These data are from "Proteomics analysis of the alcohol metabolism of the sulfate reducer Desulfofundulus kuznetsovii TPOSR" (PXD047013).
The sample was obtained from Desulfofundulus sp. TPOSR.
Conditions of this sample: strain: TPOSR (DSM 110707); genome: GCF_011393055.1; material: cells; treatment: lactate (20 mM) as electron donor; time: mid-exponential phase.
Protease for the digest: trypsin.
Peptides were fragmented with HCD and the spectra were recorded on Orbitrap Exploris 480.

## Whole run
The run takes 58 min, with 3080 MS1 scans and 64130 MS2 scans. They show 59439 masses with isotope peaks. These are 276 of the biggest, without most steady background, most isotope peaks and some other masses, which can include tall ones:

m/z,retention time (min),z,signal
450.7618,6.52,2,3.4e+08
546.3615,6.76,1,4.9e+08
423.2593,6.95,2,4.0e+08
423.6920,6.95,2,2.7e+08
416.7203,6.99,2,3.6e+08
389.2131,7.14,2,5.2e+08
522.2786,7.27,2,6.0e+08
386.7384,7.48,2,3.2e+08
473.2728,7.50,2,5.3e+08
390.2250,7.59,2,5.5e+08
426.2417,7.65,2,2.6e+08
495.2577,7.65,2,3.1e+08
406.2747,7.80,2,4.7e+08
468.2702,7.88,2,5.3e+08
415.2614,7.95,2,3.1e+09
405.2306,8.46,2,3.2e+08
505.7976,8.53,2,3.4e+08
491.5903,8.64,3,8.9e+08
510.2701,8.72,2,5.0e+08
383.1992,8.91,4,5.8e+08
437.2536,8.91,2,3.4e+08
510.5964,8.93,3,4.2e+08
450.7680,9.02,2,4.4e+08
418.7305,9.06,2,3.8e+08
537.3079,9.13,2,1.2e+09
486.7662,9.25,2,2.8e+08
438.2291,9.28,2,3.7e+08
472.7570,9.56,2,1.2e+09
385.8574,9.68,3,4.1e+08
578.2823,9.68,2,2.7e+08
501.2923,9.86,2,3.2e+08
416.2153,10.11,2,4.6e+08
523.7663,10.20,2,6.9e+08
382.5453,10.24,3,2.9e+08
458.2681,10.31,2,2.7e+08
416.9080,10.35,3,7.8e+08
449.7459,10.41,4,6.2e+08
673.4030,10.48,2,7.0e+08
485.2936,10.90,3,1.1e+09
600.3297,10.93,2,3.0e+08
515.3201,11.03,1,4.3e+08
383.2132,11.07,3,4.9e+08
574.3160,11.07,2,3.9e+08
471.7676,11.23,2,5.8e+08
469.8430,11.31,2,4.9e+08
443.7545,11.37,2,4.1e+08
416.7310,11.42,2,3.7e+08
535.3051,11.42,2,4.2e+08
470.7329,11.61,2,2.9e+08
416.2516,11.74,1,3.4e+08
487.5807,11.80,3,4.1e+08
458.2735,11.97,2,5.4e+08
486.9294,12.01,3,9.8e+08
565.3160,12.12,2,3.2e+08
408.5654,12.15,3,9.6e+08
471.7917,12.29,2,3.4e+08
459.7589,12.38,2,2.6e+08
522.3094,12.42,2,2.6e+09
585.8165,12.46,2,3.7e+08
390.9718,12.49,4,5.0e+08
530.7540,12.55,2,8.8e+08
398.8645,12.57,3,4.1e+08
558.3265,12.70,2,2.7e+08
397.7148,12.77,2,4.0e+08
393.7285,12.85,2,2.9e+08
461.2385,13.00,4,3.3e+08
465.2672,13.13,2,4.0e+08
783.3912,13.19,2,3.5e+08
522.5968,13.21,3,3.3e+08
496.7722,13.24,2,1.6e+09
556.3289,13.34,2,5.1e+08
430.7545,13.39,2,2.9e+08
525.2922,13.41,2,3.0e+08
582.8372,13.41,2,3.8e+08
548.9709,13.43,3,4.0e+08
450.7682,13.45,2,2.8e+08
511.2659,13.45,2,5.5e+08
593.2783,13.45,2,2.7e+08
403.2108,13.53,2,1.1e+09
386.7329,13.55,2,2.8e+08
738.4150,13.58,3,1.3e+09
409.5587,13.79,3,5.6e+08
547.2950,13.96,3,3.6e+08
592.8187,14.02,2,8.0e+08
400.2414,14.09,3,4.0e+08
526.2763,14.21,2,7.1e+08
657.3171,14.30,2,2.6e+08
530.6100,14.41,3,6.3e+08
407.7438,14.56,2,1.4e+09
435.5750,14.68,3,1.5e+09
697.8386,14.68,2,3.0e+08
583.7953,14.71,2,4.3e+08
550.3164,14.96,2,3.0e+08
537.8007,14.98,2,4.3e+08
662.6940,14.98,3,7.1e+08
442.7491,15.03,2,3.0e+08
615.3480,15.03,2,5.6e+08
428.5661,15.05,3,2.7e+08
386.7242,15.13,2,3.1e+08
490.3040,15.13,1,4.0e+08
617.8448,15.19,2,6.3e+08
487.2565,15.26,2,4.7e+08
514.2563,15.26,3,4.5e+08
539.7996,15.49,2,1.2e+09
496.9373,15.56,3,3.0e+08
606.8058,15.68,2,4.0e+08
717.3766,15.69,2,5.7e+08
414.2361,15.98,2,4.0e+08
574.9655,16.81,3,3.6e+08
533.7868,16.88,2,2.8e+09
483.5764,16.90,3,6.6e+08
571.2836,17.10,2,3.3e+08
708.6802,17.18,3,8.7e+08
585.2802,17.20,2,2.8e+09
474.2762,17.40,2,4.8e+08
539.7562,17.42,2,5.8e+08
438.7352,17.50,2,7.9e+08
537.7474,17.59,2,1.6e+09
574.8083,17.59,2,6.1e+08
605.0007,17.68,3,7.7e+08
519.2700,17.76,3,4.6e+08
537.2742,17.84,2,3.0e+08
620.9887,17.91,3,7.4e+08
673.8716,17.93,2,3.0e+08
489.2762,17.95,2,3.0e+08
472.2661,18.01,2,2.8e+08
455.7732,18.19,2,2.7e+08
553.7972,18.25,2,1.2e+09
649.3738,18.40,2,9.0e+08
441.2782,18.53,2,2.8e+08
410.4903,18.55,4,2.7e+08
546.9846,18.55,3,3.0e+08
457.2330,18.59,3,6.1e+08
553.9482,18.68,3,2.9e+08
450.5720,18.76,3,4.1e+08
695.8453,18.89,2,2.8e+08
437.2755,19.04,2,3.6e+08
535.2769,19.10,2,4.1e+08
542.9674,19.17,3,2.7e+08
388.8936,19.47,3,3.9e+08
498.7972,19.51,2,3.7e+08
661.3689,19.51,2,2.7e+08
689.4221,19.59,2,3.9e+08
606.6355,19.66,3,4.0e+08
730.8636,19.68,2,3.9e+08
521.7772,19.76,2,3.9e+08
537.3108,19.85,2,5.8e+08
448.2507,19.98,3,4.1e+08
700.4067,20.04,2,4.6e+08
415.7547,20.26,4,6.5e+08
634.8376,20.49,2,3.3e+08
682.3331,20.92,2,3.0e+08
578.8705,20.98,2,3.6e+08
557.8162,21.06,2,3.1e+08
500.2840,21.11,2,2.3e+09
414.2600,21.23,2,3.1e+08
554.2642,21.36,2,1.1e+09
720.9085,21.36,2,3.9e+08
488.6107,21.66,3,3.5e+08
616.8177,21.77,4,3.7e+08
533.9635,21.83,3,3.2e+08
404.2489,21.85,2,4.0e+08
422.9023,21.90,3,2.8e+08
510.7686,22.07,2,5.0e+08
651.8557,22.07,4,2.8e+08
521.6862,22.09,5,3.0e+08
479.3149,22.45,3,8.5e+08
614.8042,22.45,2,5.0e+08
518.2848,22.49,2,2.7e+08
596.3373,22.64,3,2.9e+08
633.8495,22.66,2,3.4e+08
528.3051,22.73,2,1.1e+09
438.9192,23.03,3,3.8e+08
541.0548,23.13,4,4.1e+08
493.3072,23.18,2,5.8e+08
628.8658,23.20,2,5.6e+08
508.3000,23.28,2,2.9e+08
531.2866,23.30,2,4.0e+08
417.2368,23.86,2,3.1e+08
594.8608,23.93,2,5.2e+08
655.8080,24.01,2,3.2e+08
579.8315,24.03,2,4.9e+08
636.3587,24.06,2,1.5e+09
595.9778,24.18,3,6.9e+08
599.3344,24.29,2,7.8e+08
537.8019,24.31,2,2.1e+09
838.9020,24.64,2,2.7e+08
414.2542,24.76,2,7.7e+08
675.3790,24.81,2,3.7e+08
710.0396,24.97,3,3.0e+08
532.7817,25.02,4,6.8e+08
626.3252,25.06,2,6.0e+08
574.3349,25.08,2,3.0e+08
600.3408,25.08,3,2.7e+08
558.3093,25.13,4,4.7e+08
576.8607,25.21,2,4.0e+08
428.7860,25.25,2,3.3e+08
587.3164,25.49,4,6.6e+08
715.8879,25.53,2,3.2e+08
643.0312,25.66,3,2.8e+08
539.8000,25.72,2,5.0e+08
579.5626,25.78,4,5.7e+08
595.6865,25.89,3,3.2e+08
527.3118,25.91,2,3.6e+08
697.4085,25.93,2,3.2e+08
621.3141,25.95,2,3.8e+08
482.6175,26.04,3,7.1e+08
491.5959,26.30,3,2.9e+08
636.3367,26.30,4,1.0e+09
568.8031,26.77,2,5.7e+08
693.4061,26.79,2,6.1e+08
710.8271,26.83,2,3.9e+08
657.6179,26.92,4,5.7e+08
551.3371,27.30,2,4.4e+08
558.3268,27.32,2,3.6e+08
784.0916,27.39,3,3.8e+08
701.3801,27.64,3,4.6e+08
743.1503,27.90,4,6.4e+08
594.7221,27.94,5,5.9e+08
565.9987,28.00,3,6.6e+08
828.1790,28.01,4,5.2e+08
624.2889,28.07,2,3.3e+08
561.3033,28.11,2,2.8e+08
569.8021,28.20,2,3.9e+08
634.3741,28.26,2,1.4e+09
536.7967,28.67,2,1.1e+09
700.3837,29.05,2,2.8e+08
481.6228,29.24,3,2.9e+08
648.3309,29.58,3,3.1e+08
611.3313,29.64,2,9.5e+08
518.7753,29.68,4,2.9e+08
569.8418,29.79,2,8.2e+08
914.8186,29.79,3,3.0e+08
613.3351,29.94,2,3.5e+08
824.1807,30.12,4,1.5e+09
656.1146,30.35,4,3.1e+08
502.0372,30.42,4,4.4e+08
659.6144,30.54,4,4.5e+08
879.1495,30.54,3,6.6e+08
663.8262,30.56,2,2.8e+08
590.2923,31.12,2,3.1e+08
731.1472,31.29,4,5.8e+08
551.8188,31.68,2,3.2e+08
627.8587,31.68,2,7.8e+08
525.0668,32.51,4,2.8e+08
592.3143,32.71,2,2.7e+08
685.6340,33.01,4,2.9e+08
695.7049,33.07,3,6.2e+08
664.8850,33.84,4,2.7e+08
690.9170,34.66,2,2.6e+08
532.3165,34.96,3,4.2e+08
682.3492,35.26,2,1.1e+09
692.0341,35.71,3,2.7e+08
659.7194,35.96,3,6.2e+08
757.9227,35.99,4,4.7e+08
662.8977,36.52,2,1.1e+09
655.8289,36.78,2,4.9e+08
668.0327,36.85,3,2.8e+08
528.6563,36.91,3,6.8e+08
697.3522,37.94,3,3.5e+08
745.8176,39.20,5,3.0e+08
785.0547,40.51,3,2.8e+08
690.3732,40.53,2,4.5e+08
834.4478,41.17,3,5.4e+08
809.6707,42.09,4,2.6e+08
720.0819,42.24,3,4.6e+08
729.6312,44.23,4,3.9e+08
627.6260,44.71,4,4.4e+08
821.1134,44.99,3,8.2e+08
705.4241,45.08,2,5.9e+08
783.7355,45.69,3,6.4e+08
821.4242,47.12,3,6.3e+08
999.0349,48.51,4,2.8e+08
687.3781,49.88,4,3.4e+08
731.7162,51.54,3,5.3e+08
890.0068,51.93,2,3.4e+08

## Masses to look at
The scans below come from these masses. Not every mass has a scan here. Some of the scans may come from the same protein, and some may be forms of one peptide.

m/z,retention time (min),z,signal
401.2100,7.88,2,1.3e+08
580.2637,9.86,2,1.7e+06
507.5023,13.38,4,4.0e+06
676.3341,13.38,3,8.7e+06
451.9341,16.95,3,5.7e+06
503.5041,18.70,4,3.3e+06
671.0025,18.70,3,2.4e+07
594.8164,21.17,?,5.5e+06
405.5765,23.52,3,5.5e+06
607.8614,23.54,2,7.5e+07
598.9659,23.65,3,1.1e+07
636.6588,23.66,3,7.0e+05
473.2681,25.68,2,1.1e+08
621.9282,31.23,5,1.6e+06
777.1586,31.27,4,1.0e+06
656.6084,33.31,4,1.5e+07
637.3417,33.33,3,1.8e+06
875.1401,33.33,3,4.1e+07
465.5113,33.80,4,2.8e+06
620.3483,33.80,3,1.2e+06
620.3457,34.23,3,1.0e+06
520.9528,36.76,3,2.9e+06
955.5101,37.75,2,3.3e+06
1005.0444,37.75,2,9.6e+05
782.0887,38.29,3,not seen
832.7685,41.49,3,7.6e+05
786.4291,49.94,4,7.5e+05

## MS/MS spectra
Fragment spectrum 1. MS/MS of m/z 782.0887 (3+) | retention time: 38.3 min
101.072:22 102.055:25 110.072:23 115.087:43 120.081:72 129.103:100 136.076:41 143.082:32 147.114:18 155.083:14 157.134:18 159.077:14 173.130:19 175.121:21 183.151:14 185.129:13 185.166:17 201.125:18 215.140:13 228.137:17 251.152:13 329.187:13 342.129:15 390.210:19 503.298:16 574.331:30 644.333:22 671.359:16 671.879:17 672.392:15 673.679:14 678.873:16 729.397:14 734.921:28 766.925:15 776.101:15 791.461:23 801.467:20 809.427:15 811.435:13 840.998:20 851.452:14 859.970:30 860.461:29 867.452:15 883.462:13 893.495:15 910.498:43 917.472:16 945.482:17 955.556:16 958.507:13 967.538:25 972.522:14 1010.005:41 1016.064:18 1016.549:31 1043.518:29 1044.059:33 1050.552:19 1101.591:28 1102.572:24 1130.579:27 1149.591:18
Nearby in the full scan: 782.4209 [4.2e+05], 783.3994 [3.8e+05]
Fragment assignments: y1 = 147.114, y7 = 801.467, y12++ = 671.879, y15++ = 859.970, y16++ = 910.498, y19++ = 1044.059, y20++ = 1101.591, b2 = 143.082, y1-H2O = 129.103, y15-NH3++ = 851.452, y17-NH3++ = 958.507, a2 = 115.087, imm. Q = 101.072, imm. E = 102.055, imm. F = 120.081
Candidate sequences:
1) AADGPLTTQFAKDQVEELGLLK - 90%
From: DNA polymerase III subunit alpha (SAMN02745219_02804, A0A1M6K7D6, Desulfofundulus thermosubterraneus)

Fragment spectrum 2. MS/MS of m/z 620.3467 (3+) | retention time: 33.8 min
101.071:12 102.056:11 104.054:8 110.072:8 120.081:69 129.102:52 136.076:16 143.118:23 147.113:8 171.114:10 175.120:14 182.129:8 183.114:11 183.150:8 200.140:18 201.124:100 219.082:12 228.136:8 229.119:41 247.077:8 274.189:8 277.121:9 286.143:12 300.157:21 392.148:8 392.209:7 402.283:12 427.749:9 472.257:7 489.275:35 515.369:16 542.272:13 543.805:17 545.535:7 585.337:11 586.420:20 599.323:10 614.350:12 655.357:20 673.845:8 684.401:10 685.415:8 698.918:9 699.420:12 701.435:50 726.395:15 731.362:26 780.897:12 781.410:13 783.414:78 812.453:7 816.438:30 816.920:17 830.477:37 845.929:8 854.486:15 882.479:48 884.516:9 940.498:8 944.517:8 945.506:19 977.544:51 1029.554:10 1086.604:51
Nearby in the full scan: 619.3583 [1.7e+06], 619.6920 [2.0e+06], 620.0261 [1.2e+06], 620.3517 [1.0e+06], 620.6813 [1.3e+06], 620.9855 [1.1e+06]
Fragment assignments: y1 = 175.120, y2 = 274.189, y3 = 402.283, y4 = 515.369, y6 = 701.435, y7 = 830.477, y8 = 977.544, y8++ = 489.275, b5 = 542.272, b6 = 655.357, b7 = 726.395, b8 = 783.414, b8++ = 392.209, b9 = 882.479, b10 = 1029.554, y6-NH3 = 684.401, y7-H2O = 812.453, a9 = 854.486, precursor-H2O+++ = 614.350, int(AGV) = 228.136, int(FE) = 277.121, int(DAL) = 300.157, int(FED) = 392.148, imm. E = 102.056, imm. F = 120.081
Candidate sequences:
1) AARNELAGVFEDALKVR - 99%
From: UPF0235 protein SAMN02745219_00670 (SAMN02745219_00670, A0A1M6CG85, Desulfofundulus thermosubterraneus)

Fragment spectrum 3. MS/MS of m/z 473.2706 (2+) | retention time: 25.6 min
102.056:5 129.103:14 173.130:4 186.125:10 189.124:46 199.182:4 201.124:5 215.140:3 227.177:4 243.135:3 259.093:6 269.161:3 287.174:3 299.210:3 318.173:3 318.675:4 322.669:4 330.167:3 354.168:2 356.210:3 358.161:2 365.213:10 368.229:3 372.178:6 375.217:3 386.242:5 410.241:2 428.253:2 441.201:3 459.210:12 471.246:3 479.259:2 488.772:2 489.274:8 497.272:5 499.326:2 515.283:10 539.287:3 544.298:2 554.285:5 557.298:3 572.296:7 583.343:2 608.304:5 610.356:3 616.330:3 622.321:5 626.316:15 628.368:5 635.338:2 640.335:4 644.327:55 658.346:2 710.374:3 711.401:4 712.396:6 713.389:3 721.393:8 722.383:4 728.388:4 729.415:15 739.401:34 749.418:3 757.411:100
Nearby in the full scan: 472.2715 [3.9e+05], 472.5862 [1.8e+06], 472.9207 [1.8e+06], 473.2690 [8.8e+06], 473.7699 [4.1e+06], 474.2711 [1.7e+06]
Fragment assignments: y2 = 189.124, b2 = 186.125, b3 = 287.174, b4 = 386.242, b5 = 515.283, b6 = 644.327, b6++ = 322.669, b7 = 757.411, b3-H2O = 269.161, b4-H2O = 368.229, b5-H2O = 497.272, b6-H2O = 626.316, b7-H2O = 739.401, a6 = 616.330, a7 = 729.415, int(TV-CO) = 173.130, int(LL-CO) = 199.182, int(TV) = 201.124, int(EL-CO) = 215.140, int(LL) = 227.177, int(EL) = 243.135, int(EE) = 259.093, int(TVE) = 330.167, int(EEL-H2O) = 354.168, int(VEE) = 358.161, int(EEL) = 372.178, int(TVEE) = 459.210, int(VEEL) = 471.246, imm. E = 102.056
Candidate sequences:
1) GKTVEELLG - 99%
From: Small ribosomal subunit protein uS5 (rpsE, A0A1M6G9G6, Desulfofundulus thermosubterraneus)

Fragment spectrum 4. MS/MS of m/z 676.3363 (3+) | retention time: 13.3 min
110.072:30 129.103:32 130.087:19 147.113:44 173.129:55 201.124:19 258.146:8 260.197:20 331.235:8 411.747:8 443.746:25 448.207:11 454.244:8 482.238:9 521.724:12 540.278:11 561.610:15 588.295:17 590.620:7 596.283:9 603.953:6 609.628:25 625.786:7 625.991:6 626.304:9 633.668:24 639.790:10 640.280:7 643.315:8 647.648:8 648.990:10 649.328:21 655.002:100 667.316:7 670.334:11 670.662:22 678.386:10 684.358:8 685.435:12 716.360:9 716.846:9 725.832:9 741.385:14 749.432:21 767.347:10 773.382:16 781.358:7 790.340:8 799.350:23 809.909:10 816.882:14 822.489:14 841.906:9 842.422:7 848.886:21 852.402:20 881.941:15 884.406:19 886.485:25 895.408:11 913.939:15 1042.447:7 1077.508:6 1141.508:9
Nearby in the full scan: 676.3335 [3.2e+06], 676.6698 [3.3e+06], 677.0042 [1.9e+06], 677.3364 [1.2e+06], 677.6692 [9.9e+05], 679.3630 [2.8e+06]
Fragment assignments: y1 = 147.113, y2 = 260.197, y3 = 331.235, y6 = 678.386, y7 = 749.432, y8 = 886.485, y8++ = 443.746, y13++ = 716.360, y14++ = 773.382, y15++ = 841.906, y16+++ = 590.620, y17++ = 913.939, y17+++ = 609.628, b2 = 201.124, b3 = 258.146, b5 = 482.238, b6 = 596.283, b7 = 667.316, b8 = 781.358, b9 = 895.408, b9++ = 448.207, b10 = 1042.447, b10++ = 521.724, b11 = 1141.508, b12++ = 639.790, b14++ = 725.832, b15++ = 799.350, b16++ = 848.886, b17++ = 884.406, y1-H2O = 129.103, y1-NH3 = 130.087, y8-CH4SO = 822.489, y8-CH4SO++ = 411.747, y13-CH4SO++ = 684.358, y14-CH4SO++ = 741.385, y15-CH4SO++ = 809.909, y17-CH4SO++ = 881.941, b11-CH4SO = 1077.508, b15-H2O++ = 790.340, a2 = 173.129, a5 = 454.244, precursor-CH4SO+++ = 655.002, precursor-H2O+++ = 670.334, precursor-NH3+++ = 670.662, imm. H = 110.072
Candidate sequences:
1) SLGSHNANNM[Oxidation]VHATM[Oxidation]VALK - 99%
From: Small ribosomal subunit protein uS5 (rpsE, A0A1M6G9G6, Desulfofundulus thermosubterraneus)

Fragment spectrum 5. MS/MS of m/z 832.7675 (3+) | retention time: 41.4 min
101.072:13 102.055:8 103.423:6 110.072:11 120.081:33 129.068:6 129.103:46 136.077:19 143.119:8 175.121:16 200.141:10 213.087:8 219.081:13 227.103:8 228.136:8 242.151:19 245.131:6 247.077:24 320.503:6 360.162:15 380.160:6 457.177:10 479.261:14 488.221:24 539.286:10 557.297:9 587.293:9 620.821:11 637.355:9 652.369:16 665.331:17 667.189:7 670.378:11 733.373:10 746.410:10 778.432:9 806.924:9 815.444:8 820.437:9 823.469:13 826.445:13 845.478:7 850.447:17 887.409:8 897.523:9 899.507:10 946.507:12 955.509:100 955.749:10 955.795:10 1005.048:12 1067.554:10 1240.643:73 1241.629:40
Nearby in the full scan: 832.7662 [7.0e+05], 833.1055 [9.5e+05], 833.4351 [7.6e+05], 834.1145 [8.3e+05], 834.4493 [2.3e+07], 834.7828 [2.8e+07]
Fragment assignments: y5 = 479.261, y7 = 665.331, y12 = 1240.643, y12++ = 620.821, y16++ = 806.924, y17++ = 850.447, y19++ = 955.509, y20++ = 1005.048, b2 = 247.077, b3 = 360.162, b4 = 488.221, b5 = 587.293, y1-H2O = 129.103, y19-H2O++ = 946.507, a2 = 219.081, int(GA) = 129.068, int(QV-CO) = 200.141, int(QV) = 228.136, int(IQ) = 242.151, int(PLSGTT) = 557.297, imm. Q = 101.072, imm. E = 102.055, imm. H = 110.072, imm. F = 120.081
Candidate sequences:
1) N[Deamidated]MIQVPLSGTTIPHEVIGEFGAGK - 90%
From: Small ribosomal subunit protein uS5 (rpsE, A0A1M6G9G6, Desulfofundulus thermosubterraneus)

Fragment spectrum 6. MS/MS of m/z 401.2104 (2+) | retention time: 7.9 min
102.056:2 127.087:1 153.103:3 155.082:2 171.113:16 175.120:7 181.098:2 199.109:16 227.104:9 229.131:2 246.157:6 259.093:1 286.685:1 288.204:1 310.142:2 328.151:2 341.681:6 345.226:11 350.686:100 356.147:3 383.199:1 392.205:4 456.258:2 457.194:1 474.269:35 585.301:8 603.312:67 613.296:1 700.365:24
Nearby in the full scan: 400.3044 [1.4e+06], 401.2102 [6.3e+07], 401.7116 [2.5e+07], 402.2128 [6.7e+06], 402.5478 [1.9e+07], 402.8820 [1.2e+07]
Fragment assignments: y1 = 175.120, y2 = 246.157, y3 = 345.226, y4 = 474.269, y5 = 603.312, y6 = 700.365, y6++ = 350.686, b2 = 199.109, b3 = 328.151, b4 = 457.194, y2-NH3 = 229.131, y4-H2O = 456.258, y5-H2O = 585.301, y6-H2O++ = 341.681, b2-H2O = 181.098, b3-H2O = 310.142, a2 = 171.113, precursor-H2O++ = 392.205, int(PE) = 227.104, int(EE) = 259.093, int(PEE) = 356.147, imm. E = 102.056
Candidate sequences:
1) TPEEVAR - 99%
From: Small ribosomal subunit protein uS5 (rpsE, A0A1M6G9G6, Desulfofundulus thermosubterraneus)

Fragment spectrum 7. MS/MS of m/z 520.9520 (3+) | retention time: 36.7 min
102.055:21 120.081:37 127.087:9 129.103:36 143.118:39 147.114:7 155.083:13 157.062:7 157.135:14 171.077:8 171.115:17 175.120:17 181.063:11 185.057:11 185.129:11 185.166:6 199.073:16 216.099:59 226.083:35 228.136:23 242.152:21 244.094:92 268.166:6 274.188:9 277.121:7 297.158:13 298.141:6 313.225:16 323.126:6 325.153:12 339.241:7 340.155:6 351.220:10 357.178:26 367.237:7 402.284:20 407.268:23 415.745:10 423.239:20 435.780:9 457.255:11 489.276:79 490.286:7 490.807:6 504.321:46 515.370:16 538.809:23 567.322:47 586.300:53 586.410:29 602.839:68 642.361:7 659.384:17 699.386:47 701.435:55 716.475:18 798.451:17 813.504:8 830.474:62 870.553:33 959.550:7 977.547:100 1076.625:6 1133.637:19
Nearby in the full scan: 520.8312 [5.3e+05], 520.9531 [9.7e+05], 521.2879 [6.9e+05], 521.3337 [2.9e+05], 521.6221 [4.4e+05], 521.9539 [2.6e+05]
Against scan 2, this peptide measures about 298.18 Da lighter. Recurring here: scan 2's y1, y2, y3, y4, y6, y7, y8 and y8++. Shifted by that mass: that scan's b5 to 244.094 (b2 here), b6 to 357.178 (b3 here).
Fragment assignments: y1 = 175.120, y2 = 274.188, y3 = 402.284, y4 = 515.370, y5 = 586.410, y6 = 701.435, y6++ = 351.220, y7 = 830.474, y7++ = 415.745, y8 = 977.547, y8++ = 489.276, y9 = 1076.625, y9++ = 538.809, y10 = 1133.637, y10++ = 567.322, y11++ = 602.839, y12++ = 659.384, b2 = 244.094, b3 = 357.178, b2-H2O = 226.083, b3-NH3 = 340.155, a2 = 216.099, int(LA-CO) = 157.135, int(LA) = 185.129, int(LAG) = 242.152, int(FE) = 277.121, int(ALK) = 313.225, imm. E = 102.055, imm. F = 120.081
Candidate sequences:
1) NELAGVFEDALKVR - 99%
From: UPF0235 protein SAMN02745219_00670 (SAMN02745219_00670, A0A1M6CG85, Desulfofundulus thermosubterraneus)
Likely co-fragmented peptide: AVGPLVPFLK, charge 2, m/z 520.83; its peaks: y1 = 147.114, b2 = 171.115, b3 = 228.136, y3 = 407.268, y4 = 504.321, y6 = 716.475, y8 = 870.553

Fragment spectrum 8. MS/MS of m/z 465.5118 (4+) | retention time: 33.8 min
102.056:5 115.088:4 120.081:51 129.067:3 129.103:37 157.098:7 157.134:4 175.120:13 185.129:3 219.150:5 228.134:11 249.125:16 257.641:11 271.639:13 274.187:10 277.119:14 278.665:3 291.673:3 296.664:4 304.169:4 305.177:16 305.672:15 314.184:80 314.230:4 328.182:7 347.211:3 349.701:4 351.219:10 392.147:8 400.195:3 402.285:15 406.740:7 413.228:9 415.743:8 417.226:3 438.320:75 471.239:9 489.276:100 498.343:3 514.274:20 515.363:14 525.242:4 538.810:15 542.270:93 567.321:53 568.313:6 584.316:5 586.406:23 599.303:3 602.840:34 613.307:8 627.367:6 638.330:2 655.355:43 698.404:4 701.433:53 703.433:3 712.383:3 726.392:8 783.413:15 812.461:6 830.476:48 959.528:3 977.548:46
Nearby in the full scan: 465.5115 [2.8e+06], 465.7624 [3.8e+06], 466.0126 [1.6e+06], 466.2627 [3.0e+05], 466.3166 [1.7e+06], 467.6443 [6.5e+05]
Same neutral mass as scan 2, in a different charge state and at about the same time. Shared peaks include scan 2's y1, y2, y3, y4, y6, y7, y8 and y8++.
Fragment assignments: y1 = 175.120, y2 = 274.187, y3 = 402.285, y4 = 515.363, y5 = 586.406, y6 = 701.433, y6++ = 351.219, y7 = 830.476, y7++ = 415.743, y8 = 977.548, y8++ = 489.276, y9++ = 538.810, y10++ = 567.321, y11++ = 602.840, b4 = 413.228, b5 = 542.270, b5++ = 271.639, b6 = 655.355, b6++ = 328.182, b7 = 726.392, b8 = 783.413, y4-NH3 = 498.343, y7-H2O = 812.461, y7-H2O++ = 406.740, y8-H2O = 959.528, b5-NH3 = 525.242, b6-NH3 = 638.330, a2 = 115.088, a5 = 514.274, int(AG) = 129.067, int(GV-CO) = 129.103, int(GV) = 157.098, int(LA-CO) = 157.134, int(LA) = 185.129, int(AGV) = 228.134, int(FE-CO) = 249.125, int(FE) = 277.119, int(GVF) = 304.169, int(FED) = 392.147, int(RNE) = 400.195, imm. E = 102.056, imm. F = 120.081
Candidate sequences:
1) AARNELAGVFEDALKVR - 99%
From: UPF0235 protein SAMN02745219_00670 (SAMN02745219_00670, A0A1M6CG85, Desulfofundulus thermosubterraneus)

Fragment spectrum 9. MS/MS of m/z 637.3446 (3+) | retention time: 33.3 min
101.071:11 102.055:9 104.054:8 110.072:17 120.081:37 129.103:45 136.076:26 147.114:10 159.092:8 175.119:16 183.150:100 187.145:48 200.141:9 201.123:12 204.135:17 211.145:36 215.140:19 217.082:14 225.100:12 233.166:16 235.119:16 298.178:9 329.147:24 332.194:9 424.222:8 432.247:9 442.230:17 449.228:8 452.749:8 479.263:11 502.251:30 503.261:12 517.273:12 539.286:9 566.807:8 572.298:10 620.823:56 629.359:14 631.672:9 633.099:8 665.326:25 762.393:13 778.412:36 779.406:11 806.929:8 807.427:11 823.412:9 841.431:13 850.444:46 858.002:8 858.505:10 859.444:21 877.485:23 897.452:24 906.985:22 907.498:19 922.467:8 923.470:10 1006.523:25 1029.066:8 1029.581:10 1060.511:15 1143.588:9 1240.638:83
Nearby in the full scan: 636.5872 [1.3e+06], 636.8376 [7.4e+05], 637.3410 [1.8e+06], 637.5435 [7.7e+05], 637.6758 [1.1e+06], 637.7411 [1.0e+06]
Compared with scan 5, the neutral mass is about 586.27 Da lighter. The peaks in common include scan 5's y5, y7, y12, y12++, y16++ and y17++.
Fragment assignments: y1 = 147.114, y2 = 204.135, y4 = 332.194, y5 = 479.263, y7 = 665.326, y8 = 778.412, y9 = 877.485, y10 = 1006.523, y11 = 1143.588, y11++ = 572.298, y12 = 1240.638, y12++ = 620.823, y16++ = 806.929, y17++ = 850.444, y18++ = 906.985, b2 = 211.145, b3 = 298.178, b9++ = 452.749, b10++ = 517.273, b11++ = 566.807, y1-H2O = 129.103, y17-H2O++ = 841.431, b6-H2O = 539.286, a2 = 183.150, precursor-NH3+++ = 631.672, int(TI-CO) = 187.145, int(LS) = 201.123, int(TI) = 215.140, int(PH) = 235.119, imm. E = 102.055, imm. H = 110.072, imm. F = 120.081, y16++ iso1 = 807.427
Candidate sequences:
1) PLSGTTIPHEVIGEFGAGK - 99%
From: Small ribosomal subunit protein uS5 (rpsE, A0A1M6G9G6, Desulfofundulus thermosubterraneus)

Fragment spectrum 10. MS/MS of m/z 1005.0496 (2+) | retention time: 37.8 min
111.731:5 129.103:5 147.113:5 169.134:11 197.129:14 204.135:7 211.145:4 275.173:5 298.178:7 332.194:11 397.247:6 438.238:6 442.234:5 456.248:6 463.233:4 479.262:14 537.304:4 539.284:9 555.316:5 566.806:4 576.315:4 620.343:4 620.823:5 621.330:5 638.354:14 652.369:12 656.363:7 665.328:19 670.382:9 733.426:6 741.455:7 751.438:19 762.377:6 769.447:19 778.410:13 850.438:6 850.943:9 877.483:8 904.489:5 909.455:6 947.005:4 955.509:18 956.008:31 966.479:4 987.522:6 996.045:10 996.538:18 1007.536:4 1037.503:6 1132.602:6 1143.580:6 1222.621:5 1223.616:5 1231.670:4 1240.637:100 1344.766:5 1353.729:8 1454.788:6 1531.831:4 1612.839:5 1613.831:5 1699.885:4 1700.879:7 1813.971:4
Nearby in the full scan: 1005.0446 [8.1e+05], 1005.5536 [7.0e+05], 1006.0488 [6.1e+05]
Against scan 9, the neutral mass is about 99.07 Da heavier. The peaks in common include scan 9's y5, y7, y8, y9, y11, y12, y12++ and y17++. Shifted by that mass, divided by the ion's charge: scan 9's b3 to 397.247 (b4 here), b10++ to 566.806 (b11++ here).
Fragment assignments: y1 = 147.113, y2 = 204.135, y3 = 275.173, y4 = 332.194, y5 = 479.262, y7 = 665.328, y8 = 778.410, y9 = 877.483, y11 = 1143.580, y12 = 1240.637, y12++ = 620.823, y13 = 1353.729, y16 = 1612.839, y17 = 1699.885, y17++ = 850.438, y19++ = 955.509, b2 = 197.129, b4 = 397.247, b6 = 555.316, b7 = 656.363, b8 = 769.447, b11 = 1132.602, b11++ = 566.806, b12 = 1231.670, b13 = 1344.766, y1-H2O = 129.103, y12-H2O = 1222.621, y12-NH3 = 1223.616, y19-NH3++ = 947.005, b6-H2O = 537.304, b7-H2O = 638.354, b8-H2O = 751.438, a2 = 169.134, a8 = 741.455, precursor-H2O++ = 996.045, precursor-NH3++ = 996.538, int(PL) = 211.145, int(PLS) = 298.178, int(PLSGT) = 456.248, int(PHEV) = 463.233, int(PHEVI) = 576.315, y12++ iso1 = 621.330, y17++ iso1 = 850.943, y19++ iso1 = 956.008, y16 iso1 = 1613.831, y17 iso1 = 1700.879
Candidate sequences:
1) VPLSGTTIPHEVIGEFGAGK - 90%
From: Small ribosomal subunit protein uS5 (rpsE, A0A1M6G9G6, Desulfofundulus thermosubterraneus)

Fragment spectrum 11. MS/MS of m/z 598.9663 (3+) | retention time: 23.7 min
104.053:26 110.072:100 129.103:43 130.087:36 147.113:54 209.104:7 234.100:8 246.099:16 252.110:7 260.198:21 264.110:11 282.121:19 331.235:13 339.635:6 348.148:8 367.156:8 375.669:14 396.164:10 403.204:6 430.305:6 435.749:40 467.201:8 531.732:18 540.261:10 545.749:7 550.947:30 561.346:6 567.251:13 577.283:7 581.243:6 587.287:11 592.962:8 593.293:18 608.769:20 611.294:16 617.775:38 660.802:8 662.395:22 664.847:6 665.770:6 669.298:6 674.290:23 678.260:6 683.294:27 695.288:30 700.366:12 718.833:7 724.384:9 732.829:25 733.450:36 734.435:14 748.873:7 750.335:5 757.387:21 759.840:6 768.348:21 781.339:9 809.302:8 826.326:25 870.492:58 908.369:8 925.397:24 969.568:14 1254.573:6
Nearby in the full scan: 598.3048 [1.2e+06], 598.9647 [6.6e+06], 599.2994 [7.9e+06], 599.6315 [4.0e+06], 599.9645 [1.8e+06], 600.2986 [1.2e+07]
Compared with scan 4, the neutral mass is about 232.11 Da lighter. The peaks in common include scan 4's y1, y2 and y3. Shifted by that mass, divided by the ion's charge: that scan's b15++ to 683.294 (b13++ here), b16++ to 732.829 (b14++ here), b17++ to 768.348 (b15++ here).
Fragment assignments: y1 = 147.113, y2 = 260.198, y3 = 331.235, y4 = 430.305, y5 = 561.346, y6 = 662.395, y8 = 870.492, y8++ = 435.749, y12++ = 664.847, y13++ = 700.366, y14++ = 757.387, y15+++ = 550.947, b3 = 282.121, b4 = 396.164, b5 = 467.201, b6 = 581.243, b7 = 695.288, b7++ = 348.148, b8 = 826.326, b9 = 925.397, b10++ = 531.732, b11++ = 567.251, b12++ = 617.775, b13++ = 683.294, b14++ = 732.829, b15++ = 768.348, y1-H2O = 129.103, y1-NH3 = 130.087, y14-NH3++ = 748.873, b3-H2O = 264.110, b7-NH3 = 678.260, b7-NH3++ = 339.635, b8-NH3 = 809.302, b9-NH3 = 908.369, b12-H2O++ = 608.769, b13-H2O++ = 674.290, b15-NH3++ = 759.840, precursor-H2O+++ = 592.962, precursor-NH3+++ = 593.293, int(HA) = 209.104, int(HN) = 252.110, int(ATMV) = 403.204, imm. M = 104.053, imm. H = 110.072
Candidate sequences:
1) GSHNANNMVHATMVALK - 99%
From: Small ribosomal subunit protein uS5 (rpsE, A0A1M6G9G6, Desulfofundulus thermosubterraneus)

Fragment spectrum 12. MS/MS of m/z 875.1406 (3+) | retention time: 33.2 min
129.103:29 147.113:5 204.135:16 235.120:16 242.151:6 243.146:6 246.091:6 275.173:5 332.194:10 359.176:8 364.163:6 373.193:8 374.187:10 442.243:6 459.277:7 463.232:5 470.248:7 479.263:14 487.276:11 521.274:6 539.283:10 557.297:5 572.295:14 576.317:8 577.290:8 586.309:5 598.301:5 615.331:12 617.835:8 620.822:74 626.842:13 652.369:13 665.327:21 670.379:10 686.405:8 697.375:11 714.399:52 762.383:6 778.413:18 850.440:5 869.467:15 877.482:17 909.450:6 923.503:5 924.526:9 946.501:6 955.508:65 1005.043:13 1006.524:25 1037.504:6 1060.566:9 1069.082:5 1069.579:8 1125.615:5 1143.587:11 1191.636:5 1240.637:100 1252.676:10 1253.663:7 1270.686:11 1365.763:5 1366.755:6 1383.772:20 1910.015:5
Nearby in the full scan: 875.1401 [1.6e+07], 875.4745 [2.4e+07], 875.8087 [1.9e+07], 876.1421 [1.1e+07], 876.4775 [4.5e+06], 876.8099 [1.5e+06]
Against scan 10, this peptide measures about 614.32 Da heavier. Shared peaks include scan 10's y7, y8, y9, y11, y12, y12++, y17++ and y19++. Moved by the same mass: that scan's b7 to 1270.686 (b12 here), b8 to 1383.772 (b13 here).
Fragment assignments: y1 = 147.113, y2 = 204.135, y3 = 275.173, y4 = 332.194, y5 = 479.263, y7 = 665.327, y8 = 778.413, y9 = 877.482, y10 = 1006.524, y11 = 1143.587, y11++ = 572.295, y12 = 1240.637, y12++ = 620.822, y17++ = 850.440, y19 = 1910.015, y19++ = 955.508, y20++ = 1005.043, y21++ = 1069.082, y22++ = 1125.615, b2 = 243.146, b3 = 374.187, b4 = 487.276, b5 = 615.331, b6 = 714.399, b12 = 1270.686, b13 = 1383.772, b17++ = 923.503, y1-H2O = 129.103, y19-H2O++ = 946.501, y21-NH3++ = 1060.566, b4-NH3 = 470.248, b5-NH3 = 598.301, b6-NH3 = 697.375, b11-H2O++ = 576.317, b12-H2O = 1252.676, b12-NH3 = 1253.663, b12-H2O++ = 626.842, b13-H2O = 1365.763, b13-NH3 = 1366.755, a4 = 459.277, a6 = 686.405, precursor-NH3+++ = 869.467, int(PH) = 235.120, int(IQ) = 242.151, int(NM) = 246.091, int(NMI) = 359.176, int(PHE) = 364.163, int(MIQ) = 373.193, int(PHEV) = 463.232, int(PLSGTT) = 557.297, y21++ iso1 = 1069.579
Candidate sequences:
1) KNMIQVPLSGTTIPHEVIGEFGAGK - 99%
From: Small ribosomal subunit protein uS5 (rpsE, A0A1M6G9G6, Desulfofundulus thermosubterraneus)

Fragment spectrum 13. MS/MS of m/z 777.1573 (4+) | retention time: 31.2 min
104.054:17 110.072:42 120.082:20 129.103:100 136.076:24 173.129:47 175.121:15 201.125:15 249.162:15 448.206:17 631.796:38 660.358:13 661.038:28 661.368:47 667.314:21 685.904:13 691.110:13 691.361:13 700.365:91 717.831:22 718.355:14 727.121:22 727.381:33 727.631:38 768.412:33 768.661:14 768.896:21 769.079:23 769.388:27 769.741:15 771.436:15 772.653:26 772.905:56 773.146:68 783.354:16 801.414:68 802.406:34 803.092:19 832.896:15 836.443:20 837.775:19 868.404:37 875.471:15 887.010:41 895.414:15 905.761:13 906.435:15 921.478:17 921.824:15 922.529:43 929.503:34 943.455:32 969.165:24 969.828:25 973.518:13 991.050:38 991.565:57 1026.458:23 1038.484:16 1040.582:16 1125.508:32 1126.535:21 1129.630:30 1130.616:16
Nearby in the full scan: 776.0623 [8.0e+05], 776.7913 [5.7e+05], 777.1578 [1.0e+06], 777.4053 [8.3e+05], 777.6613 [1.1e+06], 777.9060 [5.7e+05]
Relative to scan 4, this peptide measures about 1078.61 Da heavier. Shared peaks include that scan's b2, b7, b9 and b9++. Moved by the same mass, divided by the ion's charge: scan 4's y17+++ to 969.165 (y27+++ here).
Fragment assignments: y1 = 175.121, y6 = 700.365, y7 = 801.414, y8 = 929.503, y10 = 1129.630, y12++ = 685.904, y16++ = 887.010, y17++ = 922.529, y18++ = 991.050, y18+++ = 661.038, y19++ = 1040.582, y24+++ = 875.471, y27+++ = 969.165, b2 = 201.125, b7 = 667.314, b9 = 895.414, b9++ = 448.206, b10 = 1026.458, b11 = 1125.508, b12++ = 631.796, b14++ = 717.831, b15++ = 783.354, b16++ = 832.896, b17++ = 868.404, b22+++ = 769.079, a2 = 173.129, precursor-H2O++++ = 772.653, precursor-NH3++++ = 772.905, imm. M = 104.054, imm. H = 110.072, y18+++ iso1 = 661.368
Candidate sequences:
1) SLGSHNANNMVHATMVALKSLKTPEEVAR - 99%
From: Small ribosomal subunit protein uS5 (rpsE, A0A1M6G9G6, Desulfofundulus thermosubterraneus)

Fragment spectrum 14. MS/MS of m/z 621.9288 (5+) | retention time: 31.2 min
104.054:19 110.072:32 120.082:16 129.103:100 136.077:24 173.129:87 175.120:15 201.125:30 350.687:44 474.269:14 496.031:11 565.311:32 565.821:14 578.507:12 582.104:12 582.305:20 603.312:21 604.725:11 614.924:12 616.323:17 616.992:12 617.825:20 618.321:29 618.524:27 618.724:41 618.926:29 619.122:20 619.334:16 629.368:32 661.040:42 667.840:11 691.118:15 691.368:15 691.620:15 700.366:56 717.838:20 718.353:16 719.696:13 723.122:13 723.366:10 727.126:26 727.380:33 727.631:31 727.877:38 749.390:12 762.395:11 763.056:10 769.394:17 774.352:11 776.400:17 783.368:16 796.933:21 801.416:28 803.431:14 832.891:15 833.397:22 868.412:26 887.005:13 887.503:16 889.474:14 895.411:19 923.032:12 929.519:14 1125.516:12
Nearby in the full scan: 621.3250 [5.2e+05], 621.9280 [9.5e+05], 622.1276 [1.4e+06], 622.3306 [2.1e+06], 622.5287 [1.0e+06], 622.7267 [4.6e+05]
Same neutral mass as scan 13, in a different charge state and at about the same time. Recurring here: scan 13's b16++, b17++, y1, y6, y7, y8, y16++ and y18+++.
Fragment assignments: y1 = 175.120, y4 = 474.269, y5 = 603.312, y6 = 700.366, y6++ = 350.687, y7 = 801.416, y8 = 929.519, y10++ = 565.311, y11++ = 629.368, y16++ = 887.005, y18+++ = 661.040, b2 = 201.125, b9 = 895.411, b11 = 1125.516, b14++ = 717.838, b15++ = 783.368, b16++ = 832.891, b17++ = 868.412, b15-H2O++ = 774.352, a2 = 173.129, precursor-H2O^5 = 618.321, precursor-NH3^5 = 618.524, imm. M = 104.054, imm. H = 110.072, precursor-NH3^5 iso1 = 618.724, precursor-NH3^5 iso2 = 618.926, precursor-NH3^5 iso3 = 619.122, b16++ iso1 = 833.397, y16++ iso1 = 887.503
Candidate sequences:
1) SLGSHNANNMVHATMVALKSLKTPEEVAR - 99%
From: Small ribosomal subunit protein uS5 (rpsE, A0A1M6G9G6, Desulfofundulus thermosubterraneus)

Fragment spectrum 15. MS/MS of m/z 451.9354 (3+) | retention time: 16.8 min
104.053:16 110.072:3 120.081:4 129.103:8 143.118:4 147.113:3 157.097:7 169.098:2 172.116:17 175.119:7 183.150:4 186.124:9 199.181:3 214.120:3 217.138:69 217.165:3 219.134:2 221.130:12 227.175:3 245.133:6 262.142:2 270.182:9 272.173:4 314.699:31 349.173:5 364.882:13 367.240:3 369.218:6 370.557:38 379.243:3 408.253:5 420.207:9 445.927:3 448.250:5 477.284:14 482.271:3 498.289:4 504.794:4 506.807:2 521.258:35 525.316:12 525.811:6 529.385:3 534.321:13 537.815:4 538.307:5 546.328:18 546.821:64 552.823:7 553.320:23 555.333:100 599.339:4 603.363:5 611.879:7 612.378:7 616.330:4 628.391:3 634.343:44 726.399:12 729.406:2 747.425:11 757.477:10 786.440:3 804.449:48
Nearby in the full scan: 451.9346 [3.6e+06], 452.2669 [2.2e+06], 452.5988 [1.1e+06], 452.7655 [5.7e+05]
Fragment assignments: y1 = 175.119, y2 = 272.173, y5 = 628.391, y5++ = 314.699, y8++ = 506.807, y9++ = 555.333, y9+++ = 370.557, y10++ = 611.879, y10+++ = 408.253, b2 = 245.133, b6 = 726.399, y8-NH3++ = 498.289, y9-H2O++ = 546.328, y9-NH3++ = 546.821, y10-NH3++ = 603.363, a2 = 217.138, precursor-H2O+++ = 445.927, int(PLRD) = 482.271, imm. M = 104.053, y10++ iso1 = 612.378
Candidate sequences:
1) MIPLRDSIRPR - 90%
From: Membrane associated serine protease, rhomboid family (SAMN02745219_02325, A0A1M6IHL1, Desulfofundulus thermosubterraneus)

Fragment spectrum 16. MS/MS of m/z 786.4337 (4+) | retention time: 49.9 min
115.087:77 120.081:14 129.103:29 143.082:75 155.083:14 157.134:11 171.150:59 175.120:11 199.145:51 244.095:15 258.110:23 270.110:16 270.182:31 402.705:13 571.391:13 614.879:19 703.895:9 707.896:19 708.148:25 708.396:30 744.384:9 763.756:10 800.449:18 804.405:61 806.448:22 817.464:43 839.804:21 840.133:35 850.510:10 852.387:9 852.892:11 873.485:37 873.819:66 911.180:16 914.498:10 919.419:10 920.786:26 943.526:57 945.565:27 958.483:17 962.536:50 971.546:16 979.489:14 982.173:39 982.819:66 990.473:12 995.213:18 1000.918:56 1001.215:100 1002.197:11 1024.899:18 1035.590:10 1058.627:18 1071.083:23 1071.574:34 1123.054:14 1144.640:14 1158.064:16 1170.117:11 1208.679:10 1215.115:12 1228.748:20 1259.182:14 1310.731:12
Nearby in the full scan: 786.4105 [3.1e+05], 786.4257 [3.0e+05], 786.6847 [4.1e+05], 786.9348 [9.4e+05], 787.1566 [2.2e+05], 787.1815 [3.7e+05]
Relative to scan 1, the neutral mass is about 798.46 Da heavier. Recurring here: that scan's b2. Shifted by that mass, divided by the ion's charge: that scan's y1 to 945.565 (y8 here), y15++ to 1259.182 (y22++ here).
Fragment assignments: y1 = 175.120, y5 = 571.391, y7 = 817.464, y8 = 945.565, y9 = 1058.627, y11 = 1228.748, y11++ = 614.879, y14++ = 800.449, y17++ = 971.546, y18++ = 1035.590, y20++ = 1144.640, y21++ = 1208.679, y22++ = 1259.182, y22+++ = 839.804, y23+++ = 873.485, y24+++ = 911.180, y25+++ = 943.526, y26+++ = 962.536, b2 = 143.082, b3 = 258.110, a2 = 115.087, int(ADG) = 244.095, int(DGP) = 270.110, imm. F = 120.081, y22+++ iso1 = 840.133, y23+++ iso1 = 873.819
Candidate sequences:
1) AADGPLTTQFAKDQVEELGLLKMDLLGLR - 90%
From: DNA polymerase III subunit alpha (SAMN02745219_02804, A0A1M6K7D6, Desulfofundulus thermosubterraneus)

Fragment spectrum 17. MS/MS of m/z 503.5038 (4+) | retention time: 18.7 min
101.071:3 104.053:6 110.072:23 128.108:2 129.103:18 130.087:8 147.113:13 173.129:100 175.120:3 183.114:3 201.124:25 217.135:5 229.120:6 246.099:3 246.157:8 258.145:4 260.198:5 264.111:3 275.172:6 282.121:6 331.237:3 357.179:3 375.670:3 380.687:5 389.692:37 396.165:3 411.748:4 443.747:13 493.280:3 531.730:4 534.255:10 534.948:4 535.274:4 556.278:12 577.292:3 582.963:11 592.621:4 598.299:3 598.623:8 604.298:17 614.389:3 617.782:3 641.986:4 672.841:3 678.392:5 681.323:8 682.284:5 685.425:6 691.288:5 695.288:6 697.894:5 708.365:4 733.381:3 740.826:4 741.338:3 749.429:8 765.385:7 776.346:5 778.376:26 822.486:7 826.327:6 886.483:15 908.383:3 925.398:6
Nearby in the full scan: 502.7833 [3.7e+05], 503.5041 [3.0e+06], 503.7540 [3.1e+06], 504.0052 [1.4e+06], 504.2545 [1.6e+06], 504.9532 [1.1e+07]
Relative to scan 4, the neutral mass is about 16.00 Da lighter. Recurring here: scan 4's b3, y1, y2, y3, y6, y7, y8 and y8++. Moved by the same mass, divided by the ion's charge: scan 4's y13++ to 708.365, y14++ to 765.385, y17+++ to 604.298.
Fragment assignments: y1 = 147.113, y2 = 260.198, y3 = 331.237, y6 = 678.392, y7 = 749.429, y8 = 886.483, y8++ = 443.747, y9++ = 493.280, y12++ = 672.841, y13++ = 708.365, y14++ = 765.385, y15+++ = 556.278, y17+++ = 604.298, y18+++ = 641.986, b2 = 201.124, b3 = 258.145, y1-H2O = 129.103, y1-NH3 = 130.087, y6-CH4SO = 614.389, y7-CH4SO = 685.425, y8-CH4SO = 822.486, y8-CH4SO++ = 411.748, y14-CH4SO++ = 733.381, b2-H2O = 183.114, a2 = 173.129, int(GSH-H2O) = 264.111, int(GSH) = 282.121, int(GSHN) = 396.165, imm. M = 104.053, imm. H = 110.072
Candidate sequences:
1) SLGSHNANNMVHATM[Oxidation]VALK - 99%
From: Small ribosomal subunit protein uS5 (rpsE, A0A1M6G9G6, Desulfofundulus thermosubterraneus)

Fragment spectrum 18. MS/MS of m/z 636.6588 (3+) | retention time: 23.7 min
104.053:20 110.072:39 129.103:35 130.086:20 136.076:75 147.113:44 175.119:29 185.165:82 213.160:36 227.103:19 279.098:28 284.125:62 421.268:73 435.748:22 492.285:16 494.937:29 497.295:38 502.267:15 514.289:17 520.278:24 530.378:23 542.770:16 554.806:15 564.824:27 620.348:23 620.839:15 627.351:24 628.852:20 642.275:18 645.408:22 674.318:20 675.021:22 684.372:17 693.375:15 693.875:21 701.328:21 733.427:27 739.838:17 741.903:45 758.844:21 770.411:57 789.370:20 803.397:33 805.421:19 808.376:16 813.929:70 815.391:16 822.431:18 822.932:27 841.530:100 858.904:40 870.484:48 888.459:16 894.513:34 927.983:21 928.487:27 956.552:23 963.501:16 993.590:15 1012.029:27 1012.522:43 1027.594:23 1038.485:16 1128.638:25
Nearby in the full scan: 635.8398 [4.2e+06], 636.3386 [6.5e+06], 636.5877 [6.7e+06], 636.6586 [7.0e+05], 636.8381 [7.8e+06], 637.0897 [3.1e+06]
Relative to scan 11, this peptide measures about 113.08 Da heavier. The peaks in common include scan 11's y1, y8 and y8++. Moved by the same mass, divided by the ion's charge: that scan's b7 to 808.376 (b8 here), b9 to 1038.485 (b10 here), b12++ to 674.318 (b13++ here), b13++ to 739.838 (b14++ here), b14++ to 789.370 (b15++ here).
Fragment assignments: y1 = 147.113, y7 = 733.427, y8 = 870.484, y8++ = 435.748, b8 = 808.376, b10 = 1038.485, b13++ = 674.318, b14++ = 739.838, b15++ = 789.370, y1-H2O = 129.103, y1-NH3 = 130.086, imm. M = 104.053, imm. H = 110.072
Candidate sequences:
1) LGSHNANNMVHATMVALK - 90%
From: Small ribosomal subunit protein uS5 (rpsE, A0A1M6G9G6, Desulfofundulus thermosubterraneus)

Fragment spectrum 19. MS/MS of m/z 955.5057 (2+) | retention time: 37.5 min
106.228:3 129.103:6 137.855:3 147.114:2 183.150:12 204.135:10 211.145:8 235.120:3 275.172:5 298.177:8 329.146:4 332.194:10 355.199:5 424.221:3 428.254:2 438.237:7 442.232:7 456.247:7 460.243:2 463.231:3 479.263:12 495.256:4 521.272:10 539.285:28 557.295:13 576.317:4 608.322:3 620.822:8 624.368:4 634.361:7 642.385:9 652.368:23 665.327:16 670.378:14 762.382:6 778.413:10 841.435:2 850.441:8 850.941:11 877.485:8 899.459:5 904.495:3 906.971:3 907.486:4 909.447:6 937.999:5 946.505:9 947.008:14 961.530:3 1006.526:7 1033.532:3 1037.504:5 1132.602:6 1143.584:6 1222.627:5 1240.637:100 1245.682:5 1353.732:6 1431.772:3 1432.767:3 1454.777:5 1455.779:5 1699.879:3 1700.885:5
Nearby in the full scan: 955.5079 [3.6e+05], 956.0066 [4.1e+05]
Same neutral mass as scan 9, in a different charge state, but 4 min later. Recurring here: that scan's y7, y8, y9, y10, y11, y12, y12++ and y17++.
Fragment assignments: y1 = 147.114, y2 = 204.135, y3 = 275.172, y4 = 332.194, y5 = 479.263, y7 = 665.327, y8 = 778.413, y9 = 877.485, y10 = 1006.526, y11 = 1143.584, y12 = 1240.637, y12++ = 620.822, y13 = 1353.732, y14 = 1454.777, y17 = 1699.879, y17++ = 850.441, b2 = 211.145, b3 = 298.177, b4 = 355.199, b5 = 456.247, b6 = 557.295, b7 = 670.378, b9 = 904.495, b10 = 1033.532, b11 = 1132.602, b12 = 1245.682, y1-H2O = 129.103, y10-NH3++ = 495.256, y12-H2O = 1222.627, y17-H2O++ = 841.435, b5-H2O = 438.237, b6-H2O = 539.285, b7-H2O = 652.368, a2 = 183.150, a5 = 428.254, a7 = 642.385, precursor-H2O++ = 946.505, int(PH) = 235.120, int(PHEV) = 463.231, int(PHEVI) = 576.317, y17++ iso1 = 850.941, precursor-H2O++ iso1 = 947.008, y14 iso1 = 1455.779, y17 iso1 = 1700.885
Candidate sequences:
1) PLSGTTIPHEVIGEFGAGK - 99%
From: Small ribosomal subunit protein uS5 (rpsE, A0A1M6G9G6, Desulfofundulus thermosubterraneus)

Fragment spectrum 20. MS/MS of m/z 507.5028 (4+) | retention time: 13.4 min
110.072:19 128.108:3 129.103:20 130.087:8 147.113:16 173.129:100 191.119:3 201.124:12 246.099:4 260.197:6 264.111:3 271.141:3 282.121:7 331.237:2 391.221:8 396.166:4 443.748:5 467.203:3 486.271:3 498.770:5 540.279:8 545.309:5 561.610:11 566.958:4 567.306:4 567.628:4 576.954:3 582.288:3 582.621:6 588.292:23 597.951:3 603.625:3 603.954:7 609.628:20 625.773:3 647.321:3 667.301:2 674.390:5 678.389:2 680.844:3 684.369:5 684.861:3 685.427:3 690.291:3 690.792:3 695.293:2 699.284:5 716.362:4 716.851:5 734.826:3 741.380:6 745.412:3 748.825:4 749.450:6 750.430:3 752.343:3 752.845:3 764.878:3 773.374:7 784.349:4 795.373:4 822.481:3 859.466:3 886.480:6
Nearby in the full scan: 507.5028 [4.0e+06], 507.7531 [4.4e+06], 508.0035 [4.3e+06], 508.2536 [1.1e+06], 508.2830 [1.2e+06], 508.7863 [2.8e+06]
Same neutral mass as scan 4, in a different charge state and at about the same time. The peaks in common include that scan's y2, y3, y6, y8, y8++, y13++, y14++ and y17+++.
Fragment assignments: y1 = 147.113, y2 = 260.197, y3 = 331.237, y6 = 678.389, y8 = 886.480, y8++ = 443.748, y12++ = 680.844, y13++ = 716.362, y14++ = 773.374, y15+++ = 561.610, y17+++ = 609.628, y18+++ = 647.321, b2 = 201.124, y1-H2O = 129.103, y1-NH3 = 130.087, y7-CH4SO = 685.427, y8-CH4SO = 822.481, y14-CH4SO++ = 741.380, y14-NH3++ = 764.878, a2 = 173.129, int(GSH-H2O) = 264.111, int(GSH) = 282.121, int(GSHN) = 396.166, imm. H = 110.072
Candidate sequences:
1) SLGSHNANNM[Oxidation]VHATM[Oxidation]VALK - 99%
From: Small ribosomal subunit protein uS5 (rpsE, A0A1M6G9G6, Desulfofundulus thermosubterraneus)

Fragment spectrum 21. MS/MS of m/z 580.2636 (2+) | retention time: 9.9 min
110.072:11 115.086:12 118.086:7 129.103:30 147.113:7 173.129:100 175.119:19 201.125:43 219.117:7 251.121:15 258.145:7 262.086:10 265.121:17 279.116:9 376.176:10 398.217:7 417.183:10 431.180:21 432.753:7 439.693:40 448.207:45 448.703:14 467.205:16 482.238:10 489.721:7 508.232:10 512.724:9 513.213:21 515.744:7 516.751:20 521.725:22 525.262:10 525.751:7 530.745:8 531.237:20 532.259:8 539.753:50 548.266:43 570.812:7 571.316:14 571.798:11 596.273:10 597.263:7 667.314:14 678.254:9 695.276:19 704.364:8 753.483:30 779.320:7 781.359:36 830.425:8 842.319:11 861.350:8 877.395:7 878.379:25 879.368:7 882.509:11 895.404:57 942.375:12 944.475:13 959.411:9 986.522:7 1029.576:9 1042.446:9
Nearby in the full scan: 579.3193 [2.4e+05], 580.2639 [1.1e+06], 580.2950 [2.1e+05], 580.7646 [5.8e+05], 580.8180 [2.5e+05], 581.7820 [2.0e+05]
Relative to scan 4, the neutral mass is about 867.47 Da lighter. The peaks in common include that scan's b5, b6, b7, b8, b9, b9++, b10 and b10++.
Fragment assignments: y1 = 118.086, y2 = 265.121, y9 = 959.411, b2 = 201.125, b3 = 258.145, b5 = 482.238, b6 = 596.273, b7 = 667.314, b8 = 781.359, b9 = 895.404, b9++ = 448.207, b10 = 1042.446, b10++ = 521.725, y9-NH3 = 942.375, b9-H2O = 877.395, b9-NH3 = 878.379, b9-NH3++ = 439.693, b10-H2O++ = 512.724, b10-NH3++ = 513.213, a2 = 173.129, precursor-CH4SO++ = 548.266, int(NM[Oxidation]) = 262.086, imm. H = 110.072
Candidate sequences:
1) SLGSHNANNM[Oxidation]V - 99%
From: Small ribosomal subunit protein uS5 (rpsE, A0A1M6G9G6, Desulfofundulus thermosubterraneus)

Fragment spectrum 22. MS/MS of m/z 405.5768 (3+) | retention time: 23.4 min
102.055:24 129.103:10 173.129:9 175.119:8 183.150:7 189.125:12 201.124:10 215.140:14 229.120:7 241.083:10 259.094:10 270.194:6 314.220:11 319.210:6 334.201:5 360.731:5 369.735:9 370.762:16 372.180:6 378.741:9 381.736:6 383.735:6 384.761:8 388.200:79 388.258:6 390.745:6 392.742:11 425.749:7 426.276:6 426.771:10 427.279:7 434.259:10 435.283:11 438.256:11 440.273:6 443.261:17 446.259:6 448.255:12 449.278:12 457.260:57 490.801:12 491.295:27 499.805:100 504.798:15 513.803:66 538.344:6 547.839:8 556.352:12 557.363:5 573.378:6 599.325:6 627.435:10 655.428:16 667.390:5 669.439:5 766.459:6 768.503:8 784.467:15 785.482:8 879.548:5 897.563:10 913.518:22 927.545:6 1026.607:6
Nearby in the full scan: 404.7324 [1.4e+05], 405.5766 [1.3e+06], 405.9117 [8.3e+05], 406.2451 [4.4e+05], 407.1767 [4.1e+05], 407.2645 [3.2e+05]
Compared with scan 3, the neutral mass is about 269.18 Da heavier. Recurring here: scan 3's y2. Shifted by that mass, divided by the ion's charge: that scan's b3 to 556.352 (b5 here), b4 to 655.428 (b6 here), b5 to 784.467 (b7 here), b6 to 913.518 (b8 here), b6++ to 457.260 (b8++ here).
Fragment assignments: y2 = 189.125, b2 = 270.194, b5 = 556.352, b6 = 655.428, b7 = 784.467, b7++ = 392.742, b8 = 913.518, b8++ = 457.260, b9 = 1026.607, b9++ = 513.803, b5-H2O = 538.344, b6-H2O++ = 319.210, b7-H2O = 766.459, b7-H2O++ = 383.735, b8-H2O++ = 448.255, b9-H2O++ = 504.798, a6 = 627.435, int(EEL) = 372.180, imm. E = 102.055
Candidate sequences:
1) LRGKTVEELLG - 99%
From: Small ribosomal subunit protein uS5 (rpsE, A0A1M6G9G6, Desulfofundulus thermosubterraneus)

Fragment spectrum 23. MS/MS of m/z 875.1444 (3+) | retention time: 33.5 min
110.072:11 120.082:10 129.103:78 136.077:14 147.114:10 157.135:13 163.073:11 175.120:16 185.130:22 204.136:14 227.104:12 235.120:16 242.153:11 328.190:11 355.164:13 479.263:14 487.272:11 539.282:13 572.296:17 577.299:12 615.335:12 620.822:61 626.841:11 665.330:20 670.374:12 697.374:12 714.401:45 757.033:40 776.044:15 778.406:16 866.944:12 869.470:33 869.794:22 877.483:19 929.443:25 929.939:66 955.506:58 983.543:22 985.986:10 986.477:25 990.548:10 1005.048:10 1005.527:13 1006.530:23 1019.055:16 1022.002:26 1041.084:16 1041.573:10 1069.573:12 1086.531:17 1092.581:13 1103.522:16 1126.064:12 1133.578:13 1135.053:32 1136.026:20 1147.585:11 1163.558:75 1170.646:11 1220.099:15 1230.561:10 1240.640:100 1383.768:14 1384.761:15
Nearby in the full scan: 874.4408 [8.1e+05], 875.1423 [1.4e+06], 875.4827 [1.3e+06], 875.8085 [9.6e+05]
The same precursor as scan 12 and at about the same time. The peaks in common include scan 12's y8, y9, y10, y11++, y12, y12++, y19++ and y20++.
Fragment assignments: y1 = 147.114, y2 = 204.136, y5 = 479.263, y7 = 665.330, y8 = 778.406, y9 = 877.483, y10 = 1006.530, y11++ = 572.296, y12 = 1240.640, y12++ = 620.822, y19++ = 955.506, y20++ = 1005.048, b4 = 487.272, b5 = 615.335, b6 = 714.401, b13 = 1383.768, y1-H2O = 129.103, b6-NH3 = 697.374, b12-H2O++ = 626.841, precursor-NH3+++ = 869.470, imm. H = 110.072, imm. F = 120.082, b13 iso1 = 1384.761
Candidate sequences:
1) KNMIQVPLSGTTIPHEVIGEFGAGK - 90%
From: Small ribosomal subunit protein uS5 (rpsE, A0A1M6G9G6, Desulfofundulus thermosubterraneus)

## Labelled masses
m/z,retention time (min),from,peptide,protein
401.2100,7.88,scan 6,TPEEVAR,rpsE
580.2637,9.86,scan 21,SLGSHNANNM[Oxidation]V,rpsE
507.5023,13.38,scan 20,SLGSHNANNM[Oxidation]VHATM[Oxidation]VALK,rpsE
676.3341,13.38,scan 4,SLGSHNANNM[Oxidation]VHATM[Oxidation]VALK,rpsE
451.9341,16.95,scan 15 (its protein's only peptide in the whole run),MIPLRDSIRPR,"Membrane associated serine protease, rhomboid family (A0A1M6IHL1) (rests on one peptide)"
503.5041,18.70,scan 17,SLGSHNANNMVHATM[Oxidation]VALK,rpsE
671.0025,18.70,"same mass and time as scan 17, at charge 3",SLGSHNANNMVHATM[Oxidation]VALK,rpsE
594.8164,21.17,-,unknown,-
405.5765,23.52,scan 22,LRGKTVEELLG,rpsE
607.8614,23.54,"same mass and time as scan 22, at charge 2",LRGKTVEELLG,rpsE
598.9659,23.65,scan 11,GSHNANNMVHATMVALK,rpsE
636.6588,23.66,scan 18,LGSHNANNMVHATMVALK,rpsE
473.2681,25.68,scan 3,GKTVEELLG,rpsE
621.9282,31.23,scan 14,SLGSHNANNMVHATMVALKSLKTPEEVAR,rpsE
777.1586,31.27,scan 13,SLGSHNANNMVHATMVALKSLKTPEEVAR,rpsE
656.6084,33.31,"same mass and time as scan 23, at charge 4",KNMIQVPLSGTTIPHEVIGEFGAGK,rpsE
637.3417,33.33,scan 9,PLSGTTIPHEVIGEFGAGK,rpsE
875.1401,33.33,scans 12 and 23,KNMIQVPLSGTTIPHEVIGEFGAGK,rpsE
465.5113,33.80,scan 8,AARNELAGVFEDALKVR,UPF0235 protein SAMN02745219_00670 (A0A1M6CG85)
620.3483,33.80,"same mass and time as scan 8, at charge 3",AARNELAGVFEDALKVR,UPF0235 protein SAMN02745219_00670 (A0A1M6CG85)
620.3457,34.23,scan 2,AARNELAGVFEDALKVR,UPF0235 protein SAMN02745219_00670 (A0A1M6CG85)
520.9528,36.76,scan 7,NELAGVFEDALKVR,UPF0235 protein SAMN02745219_00670 (A0A1M6CG85)
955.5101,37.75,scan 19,PLSGTTIPHEVIGEFGAGK,rpsE
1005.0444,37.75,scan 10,VPLSGTTIPHEVIGEFGAGK,rpsE
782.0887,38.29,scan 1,AADGPLTTQFAKDQVEELGLLK,DNA polymerase III subunit alpha (A0A1M6K7D6)
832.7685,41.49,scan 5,N[Deamidated]MIQVPLSGTTIPHEVIGEFGAGK,rpsE
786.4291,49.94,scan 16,AADGPLTTQFAKDQVEELGLLKMDLLGLR,DNA polymerase III subunit alpha (A0A1M6K7D6)

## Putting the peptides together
- Scans 1 and 16: 2 peptides of DNA polymerase III subunit alpha (SAMN02745219_02804, A0A1M6K7D6, Desulfofundulus thermosubterraneus). These scans cover residues 525-553 of its 1132 residues.
- Scans 2, 7 and 8: 2 peptides of UPF0235 protein SAMN02745219_00670 (SAMN02745219_00670, A0A1M6CG85, Desulfofundulus thermosubterraneus). These scans cover residues 21-37 of its 97 residues.
- Scans 3, 4, 5, 6, 9, 10, 11, 12, 13, 14, 17, 18, 19, 20, 21, 22 and 23: 12 peptides of Small ribosomal subunit protein uS5 (rpsE, A0A1M6G9G6, Desulfofundulus thermosubterraneus). These scans cover residues 69-93 and 127-166 of its 166 residues.